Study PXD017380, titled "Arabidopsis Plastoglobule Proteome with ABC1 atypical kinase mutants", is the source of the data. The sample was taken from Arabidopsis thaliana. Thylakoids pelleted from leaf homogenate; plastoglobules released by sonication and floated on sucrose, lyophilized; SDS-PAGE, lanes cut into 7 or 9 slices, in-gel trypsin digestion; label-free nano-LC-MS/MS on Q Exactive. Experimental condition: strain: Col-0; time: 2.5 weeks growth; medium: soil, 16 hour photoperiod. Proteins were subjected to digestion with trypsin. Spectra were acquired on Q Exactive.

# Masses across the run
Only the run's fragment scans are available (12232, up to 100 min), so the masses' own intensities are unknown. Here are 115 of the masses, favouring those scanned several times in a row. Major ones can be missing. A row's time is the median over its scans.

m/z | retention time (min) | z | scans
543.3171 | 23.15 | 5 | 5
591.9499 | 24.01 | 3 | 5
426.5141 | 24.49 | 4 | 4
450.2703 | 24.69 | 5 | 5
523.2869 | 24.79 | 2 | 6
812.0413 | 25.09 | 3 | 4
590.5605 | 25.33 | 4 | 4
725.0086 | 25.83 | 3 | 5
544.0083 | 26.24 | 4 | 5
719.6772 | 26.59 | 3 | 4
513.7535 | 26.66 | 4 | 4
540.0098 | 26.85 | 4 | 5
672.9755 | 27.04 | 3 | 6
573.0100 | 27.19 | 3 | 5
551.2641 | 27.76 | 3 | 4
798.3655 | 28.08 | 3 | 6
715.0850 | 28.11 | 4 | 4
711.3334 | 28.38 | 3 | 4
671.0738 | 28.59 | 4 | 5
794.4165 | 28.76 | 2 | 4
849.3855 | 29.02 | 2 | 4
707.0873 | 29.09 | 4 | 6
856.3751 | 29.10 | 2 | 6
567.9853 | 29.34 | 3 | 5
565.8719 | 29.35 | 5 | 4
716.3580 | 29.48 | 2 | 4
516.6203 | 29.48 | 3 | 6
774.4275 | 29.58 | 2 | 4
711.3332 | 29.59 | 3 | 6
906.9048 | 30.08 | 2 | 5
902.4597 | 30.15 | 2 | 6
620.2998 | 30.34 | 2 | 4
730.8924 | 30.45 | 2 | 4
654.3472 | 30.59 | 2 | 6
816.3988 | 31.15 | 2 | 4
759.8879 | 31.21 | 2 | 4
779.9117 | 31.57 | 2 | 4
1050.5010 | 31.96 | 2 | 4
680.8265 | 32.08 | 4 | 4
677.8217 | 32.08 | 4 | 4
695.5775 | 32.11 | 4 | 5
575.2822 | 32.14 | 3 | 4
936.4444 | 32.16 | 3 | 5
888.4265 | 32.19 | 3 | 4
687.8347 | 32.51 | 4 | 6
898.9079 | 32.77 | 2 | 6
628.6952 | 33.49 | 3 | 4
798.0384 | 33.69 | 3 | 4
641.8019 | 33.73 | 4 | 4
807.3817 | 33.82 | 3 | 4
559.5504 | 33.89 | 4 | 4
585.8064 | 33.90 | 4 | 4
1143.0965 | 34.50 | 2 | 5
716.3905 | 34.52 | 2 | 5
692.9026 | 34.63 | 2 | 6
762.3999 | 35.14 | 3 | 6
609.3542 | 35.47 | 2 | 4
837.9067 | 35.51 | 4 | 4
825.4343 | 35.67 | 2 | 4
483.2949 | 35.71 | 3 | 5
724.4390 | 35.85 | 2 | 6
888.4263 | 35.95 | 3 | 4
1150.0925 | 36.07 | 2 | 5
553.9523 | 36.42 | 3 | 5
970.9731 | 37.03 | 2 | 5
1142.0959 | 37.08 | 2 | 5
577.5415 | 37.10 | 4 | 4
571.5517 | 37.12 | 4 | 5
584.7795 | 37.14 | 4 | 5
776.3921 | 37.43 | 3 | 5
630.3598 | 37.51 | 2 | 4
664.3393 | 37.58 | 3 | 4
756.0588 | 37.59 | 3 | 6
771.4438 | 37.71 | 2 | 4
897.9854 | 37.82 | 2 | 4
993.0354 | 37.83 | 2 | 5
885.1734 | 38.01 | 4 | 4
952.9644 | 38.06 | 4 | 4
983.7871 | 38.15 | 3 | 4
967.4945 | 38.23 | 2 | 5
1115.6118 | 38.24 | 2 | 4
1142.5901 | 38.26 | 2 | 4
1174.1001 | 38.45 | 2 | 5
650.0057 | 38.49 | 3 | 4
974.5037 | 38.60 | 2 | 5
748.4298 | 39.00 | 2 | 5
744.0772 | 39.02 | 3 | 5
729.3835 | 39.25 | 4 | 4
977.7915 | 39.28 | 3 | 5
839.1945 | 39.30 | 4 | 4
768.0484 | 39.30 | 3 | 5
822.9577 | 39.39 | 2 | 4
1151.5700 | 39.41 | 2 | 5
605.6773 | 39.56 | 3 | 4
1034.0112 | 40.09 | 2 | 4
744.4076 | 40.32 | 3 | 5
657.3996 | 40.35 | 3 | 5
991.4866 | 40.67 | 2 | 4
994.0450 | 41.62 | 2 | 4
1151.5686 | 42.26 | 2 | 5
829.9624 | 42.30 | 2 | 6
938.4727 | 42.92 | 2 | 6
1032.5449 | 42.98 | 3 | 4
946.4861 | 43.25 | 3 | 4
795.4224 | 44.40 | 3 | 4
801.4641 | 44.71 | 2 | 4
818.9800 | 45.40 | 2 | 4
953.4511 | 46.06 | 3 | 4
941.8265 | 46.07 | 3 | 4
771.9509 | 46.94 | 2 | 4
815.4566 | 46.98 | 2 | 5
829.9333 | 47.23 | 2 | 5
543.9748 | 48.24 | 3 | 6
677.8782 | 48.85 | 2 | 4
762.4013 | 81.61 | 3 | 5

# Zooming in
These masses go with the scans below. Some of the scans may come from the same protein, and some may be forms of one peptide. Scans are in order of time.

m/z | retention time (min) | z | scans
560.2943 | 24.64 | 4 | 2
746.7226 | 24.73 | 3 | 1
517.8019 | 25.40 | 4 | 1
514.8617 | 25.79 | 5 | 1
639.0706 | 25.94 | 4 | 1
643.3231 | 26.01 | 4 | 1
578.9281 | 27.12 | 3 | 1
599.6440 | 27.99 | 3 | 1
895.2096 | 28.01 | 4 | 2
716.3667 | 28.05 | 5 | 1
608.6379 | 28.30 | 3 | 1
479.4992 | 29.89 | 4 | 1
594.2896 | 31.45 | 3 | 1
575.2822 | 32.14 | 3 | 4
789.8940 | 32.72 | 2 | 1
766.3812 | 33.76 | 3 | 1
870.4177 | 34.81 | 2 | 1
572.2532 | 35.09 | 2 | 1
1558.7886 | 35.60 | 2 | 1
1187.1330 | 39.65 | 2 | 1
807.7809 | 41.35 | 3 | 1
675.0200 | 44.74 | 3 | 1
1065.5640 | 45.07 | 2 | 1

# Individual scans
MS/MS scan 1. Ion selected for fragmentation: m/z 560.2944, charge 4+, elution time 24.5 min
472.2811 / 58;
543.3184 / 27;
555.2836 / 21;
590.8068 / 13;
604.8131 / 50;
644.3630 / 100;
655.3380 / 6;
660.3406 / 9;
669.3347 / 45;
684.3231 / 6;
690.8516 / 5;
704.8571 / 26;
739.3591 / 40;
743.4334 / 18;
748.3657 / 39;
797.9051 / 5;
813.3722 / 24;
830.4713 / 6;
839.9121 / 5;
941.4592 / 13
Possible peptides:
* KPEAEEEKPAVEASVTAPVEK	99%
Peak labels: {"472.2811": "y4", "543.3184": "y5 +A", "644.3630": "y6 +T", "743.4334": "y7 +V", "830.4713": "y8 +S", "555.2836": "b5", "684.3231": "b6 +E", "813.3722": "b7 +E", "941.4592": "b8 +K", "604.8131": "b11(2+) +PAV", "669.3347": "b12(2+) +E", "704.8571": "b13(2+) +A", "748.3657": "b14(2+) +S", "797.9051": "b15(2+) +V", "660.3406": "b12-18(2+)", "739.3591": "b14-18(2+)", "839.9121": "b16-17(2+)"}

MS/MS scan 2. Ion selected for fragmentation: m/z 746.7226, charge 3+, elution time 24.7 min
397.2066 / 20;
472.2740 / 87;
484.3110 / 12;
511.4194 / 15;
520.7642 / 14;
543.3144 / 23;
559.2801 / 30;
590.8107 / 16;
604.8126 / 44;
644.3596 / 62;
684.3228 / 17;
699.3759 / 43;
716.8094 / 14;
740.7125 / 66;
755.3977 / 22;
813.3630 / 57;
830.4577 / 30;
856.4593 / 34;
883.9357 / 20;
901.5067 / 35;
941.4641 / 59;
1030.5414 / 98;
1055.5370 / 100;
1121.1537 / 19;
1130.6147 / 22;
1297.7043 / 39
Same neutral mass as scan 1, in a different charge state and at about the same time. The peaks in common include scan 1's b6, b7, b8, b11(2+), y4, y5, y6 and y8.
Possible peptides:
* KPEAEEEKPAVEASVTAPVEK	99%
Peak labels: {"472.2740": "y4", "543.3144": "y5 +A", "644.3596": "y6 +T", "830.4577": "y8 +SV", "901.5067": "y9 +A", "1030.5414": "y10 +E", "1297.7043": "y13 +PAV", "1055.5370": "y20(2+)", "684.3228": "b6", "813.3630": "b7 +E", "941.4641": "b8 +K", "604.8126": "b11(2+) +PAV", "883.9357": "b17(2+)", "740.7125": "prec-18(3+)", "397.2066": "int(PAVE)"}

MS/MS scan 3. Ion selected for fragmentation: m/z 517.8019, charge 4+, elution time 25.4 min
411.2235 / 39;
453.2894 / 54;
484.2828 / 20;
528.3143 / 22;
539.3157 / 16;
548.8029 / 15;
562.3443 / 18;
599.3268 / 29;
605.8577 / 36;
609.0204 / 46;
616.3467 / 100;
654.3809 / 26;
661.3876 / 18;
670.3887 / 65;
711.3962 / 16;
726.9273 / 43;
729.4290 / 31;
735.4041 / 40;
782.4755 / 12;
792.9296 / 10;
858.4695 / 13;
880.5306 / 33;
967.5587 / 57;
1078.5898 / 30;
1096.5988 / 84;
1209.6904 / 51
Possible peptides:
* KLNPYIESGK(+57.02)VKPVVDPK	35%
Peak labels: {"654.3809": "y6", "782.4755": "y7 +K", "562.3443": "y10(2+) +GK(+57.02)V", "605.8577": "y11(2+) +S", "670.3887": "y12(2+) +E", "726.9273": "y13(2+) +I", "539.3157": "y14(3+) +Y", "453.2894": "b4", "616.3467": "b5 +Y", "729.4290": "b6 +I", "858.4695": "b7 +E", "609.0204": "b16(3+)", "661.3876": "y12-18(2+)", "599.3268": "b5-17", "411.2235": "int(PVVD)"}

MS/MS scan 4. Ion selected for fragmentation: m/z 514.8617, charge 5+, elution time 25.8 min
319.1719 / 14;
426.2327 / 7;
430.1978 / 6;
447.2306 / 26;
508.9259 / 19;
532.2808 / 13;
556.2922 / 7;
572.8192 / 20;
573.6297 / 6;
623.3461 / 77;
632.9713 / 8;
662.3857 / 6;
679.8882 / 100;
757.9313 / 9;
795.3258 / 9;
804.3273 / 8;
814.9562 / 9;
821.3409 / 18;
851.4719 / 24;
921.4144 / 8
Possible peptides:
* EYGGDKYENGVITHRPPPIQSGR	90%
Peak labels: {"319.1719": "y3 +SGR", "447.2306": "y4 +Q", "851.4719": "y8", "572.8192": "y10(2+) +HR", "623.3461": "y11(2+) +T", "679.8882": "y12(2+) +I", "757.9313": "y14(2+) +GV", "814.9562": "y15(2+) +N", "795.3258": "b7-18", "426.2327": "int(PIQS)"}

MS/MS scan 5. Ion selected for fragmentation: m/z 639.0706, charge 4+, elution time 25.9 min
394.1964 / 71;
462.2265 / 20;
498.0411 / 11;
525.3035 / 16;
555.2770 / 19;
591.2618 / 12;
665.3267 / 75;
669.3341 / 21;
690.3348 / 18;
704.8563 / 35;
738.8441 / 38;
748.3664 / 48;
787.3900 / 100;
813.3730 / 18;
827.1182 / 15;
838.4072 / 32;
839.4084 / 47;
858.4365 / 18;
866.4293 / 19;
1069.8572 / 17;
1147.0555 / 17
Relative to scan 1, this peptide measures about 315.10 Da heavier. The peaks in common include that scan's b5, b7, b12(2+), b13(2+) and b14(2+). Shifted by that mass: that scan's y4 to 787.3900 (y7 here), y5 to 858.4365 (y8 here).
Possible peptides:
* KPEAEEEKPAVEASVTAPVEKADE	90%
Peak labels: {"462.2265": "y4", "591.2618": "y5 +E", "690.3348": "y6 +V", "787.3900": "y7 +P", "394.1964": "y7(2+)", "858.4365": "y8 +A", "555.2770": "b5", "813.3730": "b7 +EE", "669.3341": "b12(2+)", "704.8563": "b13(2+) +A", "748.3664": "b14(2+) +S", "839.4084": "b16-18(2+)", "525.3035": "int(PVEKA)"}

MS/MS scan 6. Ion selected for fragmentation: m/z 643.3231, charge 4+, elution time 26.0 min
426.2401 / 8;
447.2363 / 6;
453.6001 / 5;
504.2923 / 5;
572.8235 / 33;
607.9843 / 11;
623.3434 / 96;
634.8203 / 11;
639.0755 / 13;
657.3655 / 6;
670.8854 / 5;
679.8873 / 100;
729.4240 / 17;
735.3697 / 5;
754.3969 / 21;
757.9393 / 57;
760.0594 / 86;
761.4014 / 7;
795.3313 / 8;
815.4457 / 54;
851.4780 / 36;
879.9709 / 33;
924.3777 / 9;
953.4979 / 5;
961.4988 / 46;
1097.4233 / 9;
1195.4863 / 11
The same neutral mass as scan 4, in a different charge state and at about the same time. The peaks in common include scan 4's y4, y8, y10(2+), y11(2+), y12(2+) and y14(2+).
Possible peptides:
* EYGGDKYENGVITHRPPPIQSGR	90%
Peak labels: {"447.2363": "y4", "657.3655": "y6 +PI", "851.4780": "y8 +PP", "426.2401": "y8(2+)", "504.2923": "y9(2+) +R", "572.8235": "y10(2+) +H", "623.3434": "y11(2+) +T", "679.8873": "y12(2+) +I", "453.6001": "y12(3+)", "729.4240": "y13(2+) +V", "757.9393": "y14(2+) +G", "760.0594": "y21(3+)", "670.8854": "y12-18(2+)", "795.3313": "b7-18", "924.3777": "b8-18", "1195.4863": "b11-17", "639.0755": "prec-17(4+)"}

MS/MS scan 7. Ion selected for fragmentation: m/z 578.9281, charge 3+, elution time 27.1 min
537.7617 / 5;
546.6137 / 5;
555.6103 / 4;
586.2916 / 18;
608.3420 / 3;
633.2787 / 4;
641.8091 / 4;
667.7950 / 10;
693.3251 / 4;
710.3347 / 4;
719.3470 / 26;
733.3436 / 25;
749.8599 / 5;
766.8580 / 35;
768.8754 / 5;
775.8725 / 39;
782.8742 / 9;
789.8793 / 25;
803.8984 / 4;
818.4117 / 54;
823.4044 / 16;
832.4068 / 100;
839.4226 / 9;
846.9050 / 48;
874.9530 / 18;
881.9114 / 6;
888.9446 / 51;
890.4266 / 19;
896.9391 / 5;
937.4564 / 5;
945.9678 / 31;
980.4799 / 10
Possible peptides:
* SDTMEPHEAETFVNK	90%
Peak labels: {"608.3420": "y5", "937.4564": "y8 +EAE", "537.7617": "y9(2+) +H", "586.2916": "y10(2+) +P", "766.8580": "y13(2+) +TME", "641.8091": "y11-18(2+)"}

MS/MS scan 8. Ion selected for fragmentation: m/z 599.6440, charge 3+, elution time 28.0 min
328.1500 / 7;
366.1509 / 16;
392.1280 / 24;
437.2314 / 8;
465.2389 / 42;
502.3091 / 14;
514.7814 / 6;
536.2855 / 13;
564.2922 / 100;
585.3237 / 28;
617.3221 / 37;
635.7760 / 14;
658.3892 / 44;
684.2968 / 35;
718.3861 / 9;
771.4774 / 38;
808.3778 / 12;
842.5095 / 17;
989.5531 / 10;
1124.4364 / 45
Possible peptides:
* HNNVVPM(+15.99)M(+15.99)ALGVNQLK	90%
Peak labels: {"658.3892": "y6", "771.4774": "y7 +L", "842.5095": "y8 +A", "989.5531": "y9 +M(+15.99)", "617.3221": "y11(2+) +PM(+15.99)", "366.1509": "b3 +HNN", "564.2922": "b5 +VV", "808.3778": "b7 +PM(+15.99)", "585.3237": "y11-64(2+)"}

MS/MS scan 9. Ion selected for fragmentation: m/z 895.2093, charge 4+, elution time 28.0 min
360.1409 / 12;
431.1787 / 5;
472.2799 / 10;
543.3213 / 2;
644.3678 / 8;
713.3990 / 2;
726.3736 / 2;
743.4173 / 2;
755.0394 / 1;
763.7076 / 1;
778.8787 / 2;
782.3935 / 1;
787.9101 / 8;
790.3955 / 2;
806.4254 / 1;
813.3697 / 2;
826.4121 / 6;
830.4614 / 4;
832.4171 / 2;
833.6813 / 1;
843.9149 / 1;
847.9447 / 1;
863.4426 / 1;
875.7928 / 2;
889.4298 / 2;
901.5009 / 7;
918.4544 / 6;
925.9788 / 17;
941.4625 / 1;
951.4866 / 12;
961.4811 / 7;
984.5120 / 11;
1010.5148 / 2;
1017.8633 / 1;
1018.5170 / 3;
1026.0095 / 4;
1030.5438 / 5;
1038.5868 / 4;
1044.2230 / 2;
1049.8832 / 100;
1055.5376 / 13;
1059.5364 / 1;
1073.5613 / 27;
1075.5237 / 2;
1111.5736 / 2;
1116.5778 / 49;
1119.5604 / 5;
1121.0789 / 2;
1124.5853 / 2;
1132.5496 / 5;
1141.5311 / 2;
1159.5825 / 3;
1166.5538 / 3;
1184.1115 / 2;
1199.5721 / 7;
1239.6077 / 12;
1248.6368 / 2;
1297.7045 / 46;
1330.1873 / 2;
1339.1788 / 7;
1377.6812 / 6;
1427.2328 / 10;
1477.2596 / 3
Against scan 1, this peptide measures about 1339.66 Da heavier. The peaks in common include that scan's y4, y5, y6, y7 and y8. Shifted by that mass, divided by the ion's charge: that scan's b12(2+) to 1339.1788 (b24(2+) here).
Possible peptides:
* TEEAPVVVEEEKKPEAEEEKPAVEASVTAPVEK	99%
Peak labels: {"472.2799": "y4", "543.3213": "y5 +A", "644.3678": "y6 +T", "743.4173": "y7 +V", "830.4614": "y8 +S", "901.5009": "y9 +A", "1030.5438": "y10 +E", "1297.7045": "y13 +PAV", "713.3990": "y14(2+) +K", "1055.5376": "y20(2+)", "1119.5604": "y21(2+) +K", "918.4544": "y25(3+)", "951.4866": "y26(3+) +V", "984.5120": "y27(3+) +V", "1049.8832": "y29(3+) +PV", "1073.5613": "y30(3+) +A", "1116.5778": "y31(3+) +E", "1159.5825": "y32(3+) +E", "360.1409": "b3 +TEE", "431.1787": "b4 +A", "726.3736": "b7 +PVV", "847.9447": "b15(2+)", "1339.1788": "b24(2+)", "1132.5496": "b20-17(2+)"}

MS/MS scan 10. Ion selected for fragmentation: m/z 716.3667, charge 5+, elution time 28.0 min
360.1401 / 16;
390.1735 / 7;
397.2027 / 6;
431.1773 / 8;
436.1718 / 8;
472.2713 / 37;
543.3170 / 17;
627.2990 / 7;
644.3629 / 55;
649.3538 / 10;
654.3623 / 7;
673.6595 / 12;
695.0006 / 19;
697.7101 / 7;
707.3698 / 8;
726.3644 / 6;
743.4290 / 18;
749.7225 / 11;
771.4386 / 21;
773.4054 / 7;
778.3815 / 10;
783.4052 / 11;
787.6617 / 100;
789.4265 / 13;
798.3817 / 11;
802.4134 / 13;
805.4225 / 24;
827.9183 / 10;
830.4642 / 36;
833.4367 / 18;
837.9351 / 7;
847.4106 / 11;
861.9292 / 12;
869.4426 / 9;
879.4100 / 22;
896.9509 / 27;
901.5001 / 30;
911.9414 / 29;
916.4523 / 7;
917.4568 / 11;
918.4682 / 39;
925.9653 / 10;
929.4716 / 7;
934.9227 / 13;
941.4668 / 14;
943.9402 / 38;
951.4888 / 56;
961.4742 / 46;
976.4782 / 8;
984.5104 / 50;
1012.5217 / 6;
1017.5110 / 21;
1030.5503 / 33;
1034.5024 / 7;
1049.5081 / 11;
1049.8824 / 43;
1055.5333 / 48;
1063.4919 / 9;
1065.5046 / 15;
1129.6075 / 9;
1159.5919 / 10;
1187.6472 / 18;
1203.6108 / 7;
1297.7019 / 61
Same neutral mass as scan 9, at another charge and at about the same time. Recurring here: that scan's y10, y13, y20(2+), y25(3+), y26(3+), y27(3+), y29(3+) and y32(3+).
Possible peptides:
* TEEAPVVVEEEKKPEAEEEKPAVEASVTAPVEK	99%
Peak labels: {"472.2713": "y4", "543.3170": "y5 +A", "644.3629": "y6 +T", "743.4290": "y7 +V", "830.4642": "y8 +S", "901.5001": "y9 +A", "1030.5503": "y10 +E", "1129.6075": "y11 +V", "1297.7019": "y13 +PA", "649.3538": "y13(2+)", "1055.5333": "y20(2+)", "789.4265": "y22(3+) +KK", "918.4682": "y25(3+) +EEE", "951.4888": "y26(3+) +V", "984.5104": "y27(3+) +V", "1049.8824": "y29(3+) +PV", "1159.5919": "y32(3+) +EEA", "360.1401": "b3 +TEE", "431.1773": "b4 +A", "627.2990": "b6 +PV", "726.3644": "b7 +V", "783.4052": "b14(2+)", "833.4367": "y16-18(2+)", "1065.5046": "b10-18"}

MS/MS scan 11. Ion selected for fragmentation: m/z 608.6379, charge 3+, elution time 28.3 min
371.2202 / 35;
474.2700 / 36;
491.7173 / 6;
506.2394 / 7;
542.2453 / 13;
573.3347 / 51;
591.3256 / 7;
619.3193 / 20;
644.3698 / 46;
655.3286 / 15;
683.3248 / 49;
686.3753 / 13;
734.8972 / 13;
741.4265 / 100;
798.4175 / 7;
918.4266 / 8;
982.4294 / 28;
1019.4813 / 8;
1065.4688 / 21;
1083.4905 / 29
Possible peptides:
* LM(+15.99)DHGLPSDTPAVAVER	90%
Peak labels: {"474.2700": "y4", "573.3347": "y5 +V", "644.3698": "y6 +A", "741.4265": "y7 +P", "371.2202": "y7(2+)", "683.3248": "b6", "982.4294": "b9 +PSD", "491.7173": "b9(2+)", "1083.4905": "b10 +T", "542.2453": "b10(2+)", "619.3193": "y12-17(2+)", "506.2394": "b5-64", "1019.4813": "b10-64", "1065.4688": "b10-18", "655.3286": "a6"}

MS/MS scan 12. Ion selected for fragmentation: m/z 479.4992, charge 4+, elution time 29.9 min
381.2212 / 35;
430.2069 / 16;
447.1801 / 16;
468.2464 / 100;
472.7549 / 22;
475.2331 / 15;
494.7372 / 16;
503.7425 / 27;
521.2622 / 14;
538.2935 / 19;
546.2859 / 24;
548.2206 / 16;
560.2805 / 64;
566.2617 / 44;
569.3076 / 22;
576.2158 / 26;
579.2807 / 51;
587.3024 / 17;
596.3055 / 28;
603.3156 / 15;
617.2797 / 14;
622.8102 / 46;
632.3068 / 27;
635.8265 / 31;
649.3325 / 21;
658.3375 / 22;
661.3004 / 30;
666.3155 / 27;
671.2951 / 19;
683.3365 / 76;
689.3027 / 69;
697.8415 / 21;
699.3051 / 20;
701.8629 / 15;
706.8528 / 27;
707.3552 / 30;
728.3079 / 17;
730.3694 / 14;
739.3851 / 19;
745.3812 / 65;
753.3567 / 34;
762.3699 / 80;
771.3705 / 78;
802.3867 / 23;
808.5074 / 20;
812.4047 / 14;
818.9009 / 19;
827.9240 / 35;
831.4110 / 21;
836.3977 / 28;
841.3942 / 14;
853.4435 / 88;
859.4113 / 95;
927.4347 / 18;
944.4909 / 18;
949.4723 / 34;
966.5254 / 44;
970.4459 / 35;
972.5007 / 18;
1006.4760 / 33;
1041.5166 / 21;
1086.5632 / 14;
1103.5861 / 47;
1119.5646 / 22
Possible peptides:
* IFLEDGHHIGISQSYAK	99%
Peak labels: {"468.2464": "y4", "596.3055": "y5 +Q", "683.3365": "y6 +S", "853.4435": "y8 +GI", "966.5254": "y9 +I", "1103.5861": "y10 +H", "649.3325": "y12(2+) +GH", "706.8528": "y13(2+) +D", "771.3705": "y14(2+) +E", "827.9240": "y15(2+) +L", "812.4047": "b7", "475.2331": "b8(2+) +H", "1119.5646": "b10 +IG", "560.2805": "b10(2+)", "579.2807": "y5-17", "666.3155": "y6-17", "1086.5632": "y10-17", "697.8415": "y13-18(2+)", "762.3699": "y14-18(2+)", "818.9009": "y15-18(2+)", "707.3552": "y13(2+) isotope"}

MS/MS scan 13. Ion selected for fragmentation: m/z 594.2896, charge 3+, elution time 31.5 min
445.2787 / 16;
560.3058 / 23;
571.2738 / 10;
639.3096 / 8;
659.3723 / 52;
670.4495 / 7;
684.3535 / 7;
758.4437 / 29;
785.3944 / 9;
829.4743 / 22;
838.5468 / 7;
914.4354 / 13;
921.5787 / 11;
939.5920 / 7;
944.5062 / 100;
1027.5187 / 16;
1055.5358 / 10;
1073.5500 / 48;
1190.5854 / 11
Possible peptides:
* VADAFSYLETNH(+57.02)ATGK	35%
Peak labels: {"684.3535": "y6", "785.3944": "y7 +T", "914.4354": "y8 +E", "1027.5187": "y9 +L", "1190.5854": "y10 +Y", "639.3096": "y11(2+) +S"}

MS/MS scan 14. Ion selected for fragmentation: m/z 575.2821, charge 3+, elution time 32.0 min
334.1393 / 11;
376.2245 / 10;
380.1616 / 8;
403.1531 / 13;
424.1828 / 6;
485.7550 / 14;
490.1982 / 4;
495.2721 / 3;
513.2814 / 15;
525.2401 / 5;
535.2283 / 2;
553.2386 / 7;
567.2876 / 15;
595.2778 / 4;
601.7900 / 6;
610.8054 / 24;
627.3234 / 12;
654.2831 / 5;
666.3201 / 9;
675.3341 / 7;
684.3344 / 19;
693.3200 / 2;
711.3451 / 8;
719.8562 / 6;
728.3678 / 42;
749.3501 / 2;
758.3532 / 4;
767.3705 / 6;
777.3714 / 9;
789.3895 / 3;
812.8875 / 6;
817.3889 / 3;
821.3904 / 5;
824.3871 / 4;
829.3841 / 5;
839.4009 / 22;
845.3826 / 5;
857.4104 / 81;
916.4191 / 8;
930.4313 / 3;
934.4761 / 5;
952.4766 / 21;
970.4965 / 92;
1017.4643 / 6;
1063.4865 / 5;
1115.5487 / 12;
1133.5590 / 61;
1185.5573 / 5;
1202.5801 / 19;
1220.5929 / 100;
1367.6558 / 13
Possible peptides:
* VADAFSYLETNHATGK	99%
Peak labels: {"376.2245": "y4", "513.2814": "y5 +H", "627.3234": "y6 +N", "728.3678": "y7 +T", "857.4104": "y8 +E", "970.4965": "y9 +L", "485.7550": "y9(2+)", "1133.5590": "y10 +Y", "567.2876": "y10(2+)", "1220.5929": "y11 +S", "610.8054": "y11(2+)", "1367.6558": "y12 +F", "684.3344": "y12(2+)", "719.8562": "y13(2+) +A", "777.3714": "y14(2+) +D", "812.8875": "y15(2+) +A", "495.2721": "y5-18", "711.3451": "y7-17", "839.4009": "y8-18", "952.4766": "y9-18", "1115.5487": "y10-18", "1202.5801": "y11-18", "601.7900": "y11-18(2+)", "675.3341": "y12-18(2+)", "334.1393": "int(DAF)"}

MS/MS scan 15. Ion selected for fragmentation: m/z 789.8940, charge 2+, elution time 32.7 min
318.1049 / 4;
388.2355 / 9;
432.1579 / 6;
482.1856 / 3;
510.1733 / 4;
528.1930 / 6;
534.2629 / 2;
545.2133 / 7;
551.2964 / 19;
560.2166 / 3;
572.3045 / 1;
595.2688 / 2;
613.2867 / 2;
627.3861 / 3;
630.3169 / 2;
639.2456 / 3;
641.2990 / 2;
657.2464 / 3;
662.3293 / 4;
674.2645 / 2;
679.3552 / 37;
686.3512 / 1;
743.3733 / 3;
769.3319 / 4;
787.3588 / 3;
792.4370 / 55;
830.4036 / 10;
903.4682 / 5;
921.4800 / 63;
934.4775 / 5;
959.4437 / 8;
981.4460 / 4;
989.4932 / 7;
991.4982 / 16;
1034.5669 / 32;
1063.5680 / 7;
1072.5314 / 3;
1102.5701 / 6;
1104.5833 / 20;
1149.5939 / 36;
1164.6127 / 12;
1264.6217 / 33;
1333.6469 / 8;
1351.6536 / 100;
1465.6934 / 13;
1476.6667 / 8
Possible peptides:
* LNSDDLEIQYAAAR	99%
Peak labels: {"388.2355": "y4", "551.2964": "y5 +Y", "679.3552": "y6 +Q", "792.4370": "y7 +I", "921.4800": "y8 +E", "1034.5669": "y9 +L", "1149.5939": "y10 +D", "1264.6217": "y11 +D", "1351.6536": "y12 +S", "1465.6934": "y13 +N", "545.2133": "b5", "787.3588": "b7 +LE", "1333.6469": "b12", "534.2629": "y5-17", "662.3293": "y6-17", "903.4682": "y8-18", "528.1930": "b5-17", "769.3319": "b7-18"}

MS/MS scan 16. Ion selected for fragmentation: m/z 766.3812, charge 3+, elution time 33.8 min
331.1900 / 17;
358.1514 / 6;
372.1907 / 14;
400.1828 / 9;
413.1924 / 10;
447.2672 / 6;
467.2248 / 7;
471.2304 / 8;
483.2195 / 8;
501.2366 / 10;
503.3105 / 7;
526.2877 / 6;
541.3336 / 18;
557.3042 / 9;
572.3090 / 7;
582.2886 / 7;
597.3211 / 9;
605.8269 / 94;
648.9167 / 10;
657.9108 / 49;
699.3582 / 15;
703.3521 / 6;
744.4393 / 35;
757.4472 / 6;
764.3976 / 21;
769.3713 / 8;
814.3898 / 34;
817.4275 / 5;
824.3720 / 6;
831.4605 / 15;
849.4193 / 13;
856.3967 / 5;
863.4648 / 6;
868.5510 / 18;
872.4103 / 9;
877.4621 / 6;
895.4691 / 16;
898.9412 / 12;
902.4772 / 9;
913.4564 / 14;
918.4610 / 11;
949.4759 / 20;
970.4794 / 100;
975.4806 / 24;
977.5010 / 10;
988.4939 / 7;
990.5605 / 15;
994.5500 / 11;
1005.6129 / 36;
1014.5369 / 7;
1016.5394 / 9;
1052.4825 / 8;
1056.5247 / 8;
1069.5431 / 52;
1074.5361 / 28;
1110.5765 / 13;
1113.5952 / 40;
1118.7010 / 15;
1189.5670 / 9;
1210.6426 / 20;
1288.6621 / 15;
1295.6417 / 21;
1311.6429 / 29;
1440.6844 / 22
Possible peptides:
* GGADVTVASVENQVGVDAC(+71.04)HGIK	70%
Peak labels: {"699.3582": "y6", "814.3898": "y7 +D", "913.4564": "y8 +V", "970.4794": "y9 +G", "1069.5431": "y10 +V", "1311.6429": "y12 +NQ", "1440.6844": "y13 +E", "849.4193": "y16(2+) +ASV", "898.9412": "y17(2+) +V", "949.4759": "y18(2+) +T", "1056.5247": "y20(2+) +DV", "400.1828": "b5", "501.2366": "b6 +T", "483.2195": "b6-18", "582.2886": "b7-18", "372.1907": "a5"}

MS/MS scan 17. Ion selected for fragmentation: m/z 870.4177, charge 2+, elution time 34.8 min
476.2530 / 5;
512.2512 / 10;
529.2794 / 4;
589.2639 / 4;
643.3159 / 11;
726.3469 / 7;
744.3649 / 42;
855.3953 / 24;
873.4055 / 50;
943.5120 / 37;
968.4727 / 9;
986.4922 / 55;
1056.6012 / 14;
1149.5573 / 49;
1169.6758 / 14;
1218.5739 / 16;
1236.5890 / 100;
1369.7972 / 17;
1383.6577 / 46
Against scan 14, the neutral mass is about 16.00 Da heavier. Shifted by that mass: that scan's y5 to 529.2794, y6 to 643.3159, y7 to 744.3649, y8 to 873.4055, y9 to 986.4922.
Possible peptides:
* VADAFSYLETNH(+15.99)ATGK	65%
Peak labels: {"529.2794": "y5", "643.3159": "y6 +N", "744.3649": "y7 +T", "873.4055": "y8 +E", "986.4922": "y9 +L", "1149.5573": "y10 +Y", "1236.5890": "y11 +S", "1383.6577": "y12 +F", "512.2512": "y5-17", "855.3953": "y8-18", "1218.5739": "y11-18"}

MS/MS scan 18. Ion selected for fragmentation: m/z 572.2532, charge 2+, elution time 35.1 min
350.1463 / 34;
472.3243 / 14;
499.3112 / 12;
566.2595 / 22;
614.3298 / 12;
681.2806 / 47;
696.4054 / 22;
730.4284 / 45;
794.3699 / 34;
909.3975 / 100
Possible peptides:
* SFDIDFDER	99%
Peak labels: {"566.2595": "y4", "681.2806": "y5 +D", "794.3699": "y6 +I", "909.3975": "y7 +D"}

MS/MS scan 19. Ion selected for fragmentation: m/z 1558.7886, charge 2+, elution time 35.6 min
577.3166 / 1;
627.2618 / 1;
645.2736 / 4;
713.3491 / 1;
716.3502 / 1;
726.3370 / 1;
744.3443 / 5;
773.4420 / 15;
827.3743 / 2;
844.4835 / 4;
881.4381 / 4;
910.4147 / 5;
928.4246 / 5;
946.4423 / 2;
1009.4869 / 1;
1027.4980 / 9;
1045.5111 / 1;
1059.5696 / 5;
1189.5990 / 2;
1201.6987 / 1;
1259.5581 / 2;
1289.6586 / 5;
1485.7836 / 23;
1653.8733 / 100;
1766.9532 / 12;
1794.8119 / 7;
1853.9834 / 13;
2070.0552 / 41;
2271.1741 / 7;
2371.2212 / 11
Possible peptides:
* AVESEEVTTVSESLPAPVTESQAPVEVTTK with an M+2 precursor	90%
Peak labels: {"577.3166": "y5", "773.4420": "y7 +PV", "844.4835": "y8 +A", "1059.5696": "y10 +SQ", "1289.6586": "y12 +TE", "1485.7836": "y14 +PV", "1653.8733": "y16 +PA", "1766.9532": "y17 +L", "1853.9834": "y18 +S", "2070.0552": "y20 +SE", "2371.2212": "y23 +TTV", "645.2736": "b6", "744.3443": "b7 +V", "946.4423": "b9 +TT", "1045.5111": "b10 +V", "627.2618": "b6-18", "726.3370": "b7-18", "827.3743": "b8-18", "928.4246": "b9-18", "1027.4980": "b10-18", "716.3502": "a7"}

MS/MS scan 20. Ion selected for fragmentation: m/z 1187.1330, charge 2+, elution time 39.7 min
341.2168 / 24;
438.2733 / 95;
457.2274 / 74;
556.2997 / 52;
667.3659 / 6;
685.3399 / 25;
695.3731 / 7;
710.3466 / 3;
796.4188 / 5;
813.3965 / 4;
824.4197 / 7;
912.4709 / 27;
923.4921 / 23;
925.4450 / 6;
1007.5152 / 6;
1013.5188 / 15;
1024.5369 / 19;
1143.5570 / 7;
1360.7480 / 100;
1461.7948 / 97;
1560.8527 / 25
Possible peptides:
* (+42.01)-ATIEVEQVTPVAAENIEVPPPK	90%
Peak labels: {"341.2168": "y3 +PPK", "438.2733": "y4 +P", "1360.7480": "y13", "1461.7948": "y14 +T", "1560.8527": "y15 +V", "457.2274": "b4", "556.2997": "b5 +V", "685.3399": "b6 +E", "813.3965": "b7 +Q", "912.4709": "b8 +V", "1013.5188": "b9 +T"}

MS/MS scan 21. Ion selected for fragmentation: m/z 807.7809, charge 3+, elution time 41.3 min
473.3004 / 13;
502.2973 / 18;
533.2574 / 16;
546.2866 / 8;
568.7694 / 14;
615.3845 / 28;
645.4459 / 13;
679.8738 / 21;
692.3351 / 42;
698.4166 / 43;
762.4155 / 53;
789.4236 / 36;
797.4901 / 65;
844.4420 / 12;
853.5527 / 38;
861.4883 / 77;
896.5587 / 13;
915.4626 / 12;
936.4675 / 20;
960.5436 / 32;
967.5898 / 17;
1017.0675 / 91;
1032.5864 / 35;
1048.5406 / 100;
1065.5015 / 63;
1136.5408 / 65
Possible peptides:
* VLIPVAHGTEPFEAVVM(+15.99)IDVLR	90%
Peak labels: {"502.2973": "y4", "615.3845": "y5 +I", "762.4155": "y6 +M(+15.99)", "861.4883": "y7 +V", "960.5436": "y8 +V", "1048.5406": "y19(2+)", "698.4166": "y6-64", "797.4901": "y7-64", "896.5587": "y8-64", "967.5898": "y9-64"}

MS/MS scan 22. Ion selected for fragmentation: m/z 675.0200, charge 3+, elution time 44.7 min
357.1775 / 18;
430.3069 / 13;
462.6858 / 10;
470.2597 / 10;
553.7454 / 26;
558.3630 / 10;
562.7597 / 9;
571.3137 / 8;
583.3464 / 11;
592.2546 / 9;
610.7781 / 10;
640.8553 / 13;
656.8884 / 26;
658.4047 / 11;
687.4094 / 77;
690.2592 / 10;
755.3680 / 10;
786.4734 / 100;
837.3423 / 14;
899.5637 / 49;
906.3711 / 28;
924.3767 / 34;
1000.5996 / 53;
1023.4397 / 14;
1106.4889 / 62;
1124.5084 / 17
Possible peptides:
* GPGTTM(+15.99)EFSVTLVEQLLGK	90%
Peak labels: {"430.3069": "y4", "558.3630": "y5 +Q", "687.4094": "y6 +E", "786.4734": "y7 +V", "899.5637": "y8 +L", "1000.5996": "y9 +T", "837.3423": "b8", "924.3767": "b9 +S", "1023.4397": "b10 +V", "1124.5084": "b11 +T", "906.3711": "b9-18", "1106.4889": "b11-18", "357.1775": "int(VEQ)", "470.2597": "int(LVEQ)"}

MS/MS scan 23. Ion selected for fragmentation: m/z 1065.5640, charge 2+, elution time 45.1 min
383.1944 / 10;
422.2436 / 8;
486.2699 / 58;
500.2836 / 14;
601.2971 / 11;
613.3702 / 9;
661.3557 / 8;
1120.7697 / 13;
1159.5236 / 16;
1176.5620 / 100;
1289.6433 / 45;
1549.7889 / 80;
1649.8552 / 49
Possible peptides:
* DLPGVVFILPDSYIDPQNK	90%
Peak labels: {"486.2699": "y4", "601.2971": "y5 +D", "1176.5620": "y10", "1289.6433": "y11 +L", "1549.7889": "y13 +FI", "383.1944": "b4", "1159.5236": "y10-17", "613.3702": "int(PGVVFI)"}

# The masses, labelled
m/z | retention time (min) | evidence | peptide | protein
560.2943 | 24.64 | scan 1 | KPEAEEEKPAVEASVTAPVEK | CCaP1
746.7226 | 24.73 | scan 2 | KPEAEEEKPAVEASVTAPVEK | CCaP1
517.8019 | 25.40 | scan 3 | KLNPYIESGK(+57.02)VKPVVDPK (only a guess) | AOR, if the peptide is right
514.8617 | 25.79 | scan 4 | EYGGDKYENGVITHRPPPIQSGR | MORF1
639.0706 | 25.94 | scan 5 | KPEAEEEKPAVEASVTAPVEKADE | CCaP1
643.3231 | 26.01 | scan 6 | EYGGDKYENGVITHRPPPIQSGR | MORF1
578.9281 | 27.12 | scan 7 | SDTMEPHEAETFVNK | PIP
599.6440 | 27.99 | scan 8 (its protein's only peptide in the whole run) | HNNVVPM(+15.99)M(+15.99)ALGVNQLK | PDK (rests on one peptide)
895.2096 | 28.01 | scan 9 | TEEAPVVVEEEKKPEAEEEKPAVEASVTAPVEK | CCaP1
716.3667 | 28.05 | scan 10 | TEEAPVVVEEEKKPEAEEEKPAVEASVTAPVEK | CCaP1
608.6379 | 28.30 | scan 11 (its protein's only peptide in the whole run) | LM(+15.99)DHGLPSDTPAVAVER | UPM1 (rests on one peptide)
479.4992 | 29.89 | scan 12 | IFLEDGHHIGISQSYAK | ASP1
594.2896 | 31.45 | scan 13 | VADAFSYLETNH(+57.02)ATGK (only a guess) | AOR, if the peptide is right
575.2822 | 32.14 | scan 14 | VADAFSYLETNHATGK | AOR
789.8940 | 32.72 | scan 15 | LNSDDLEIQYAAAR | PIP
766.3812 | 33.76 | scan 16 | GGADVTVASVENQVGVDAC(+71.04)HGIK (uncertain) | DJ1B, if the peptide is right
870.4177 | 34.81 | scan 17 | VADAFSYLETNH(+15.99)ATGK (uncertain) | AOR, if the peptide is right
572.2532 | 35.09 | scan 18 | SFDIDFDER | Tetratricopeptide repeat (TPR)-like superfamily protein (F4IBX5)
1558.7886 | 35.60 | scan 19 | AVESEEVTTVSESLPAPVTESQAPVEVTTK with an M+2 precursor | CCaP1
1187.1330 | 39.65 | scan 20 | (+42.01)-ATIEVEQVTPVAAENIEVPPPK | CCaP1
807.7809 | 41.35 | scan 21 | VLIPVAHGTEPFEAVVM(+15.99)IDVLR | DJ1B
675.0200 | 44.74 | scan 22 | GPGTTM(+15.99)EFSVTLVEQLLGK | DJ1B
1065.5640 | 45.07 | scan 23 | DLPGVVFILPDSYIDPQNK | MORF1

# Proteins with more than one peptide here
- Scans 1, 2, 5, 9, 10, 19 and 20: 5 peptides of Cytosolic calcium-binding protein 1 (CCaP1, Q9SXE9). These scans cover residues 2-53 and 117-152 of its 152 residues.
- Scans 4, 6 and 23: 2 peptides of Multiple organellar RNA editing factor 1, mitochondrial (MORF1, O49429). These scans cover residues 156-197 of its 419 residues.
- Scans 7 and 15: 2 peptides of Proline iminopeptidase (PIP, P93732). These scans cover residues 49-63 and 245-258 of its 380 residues.
- Scans 21 and 22: 2 peptides of Protein DJ-1 homolog B (DJ1B, Q9MAH3). These scans cover residues 55-76 and 204-222 of its 438 residues. Scan 16 may belong here too.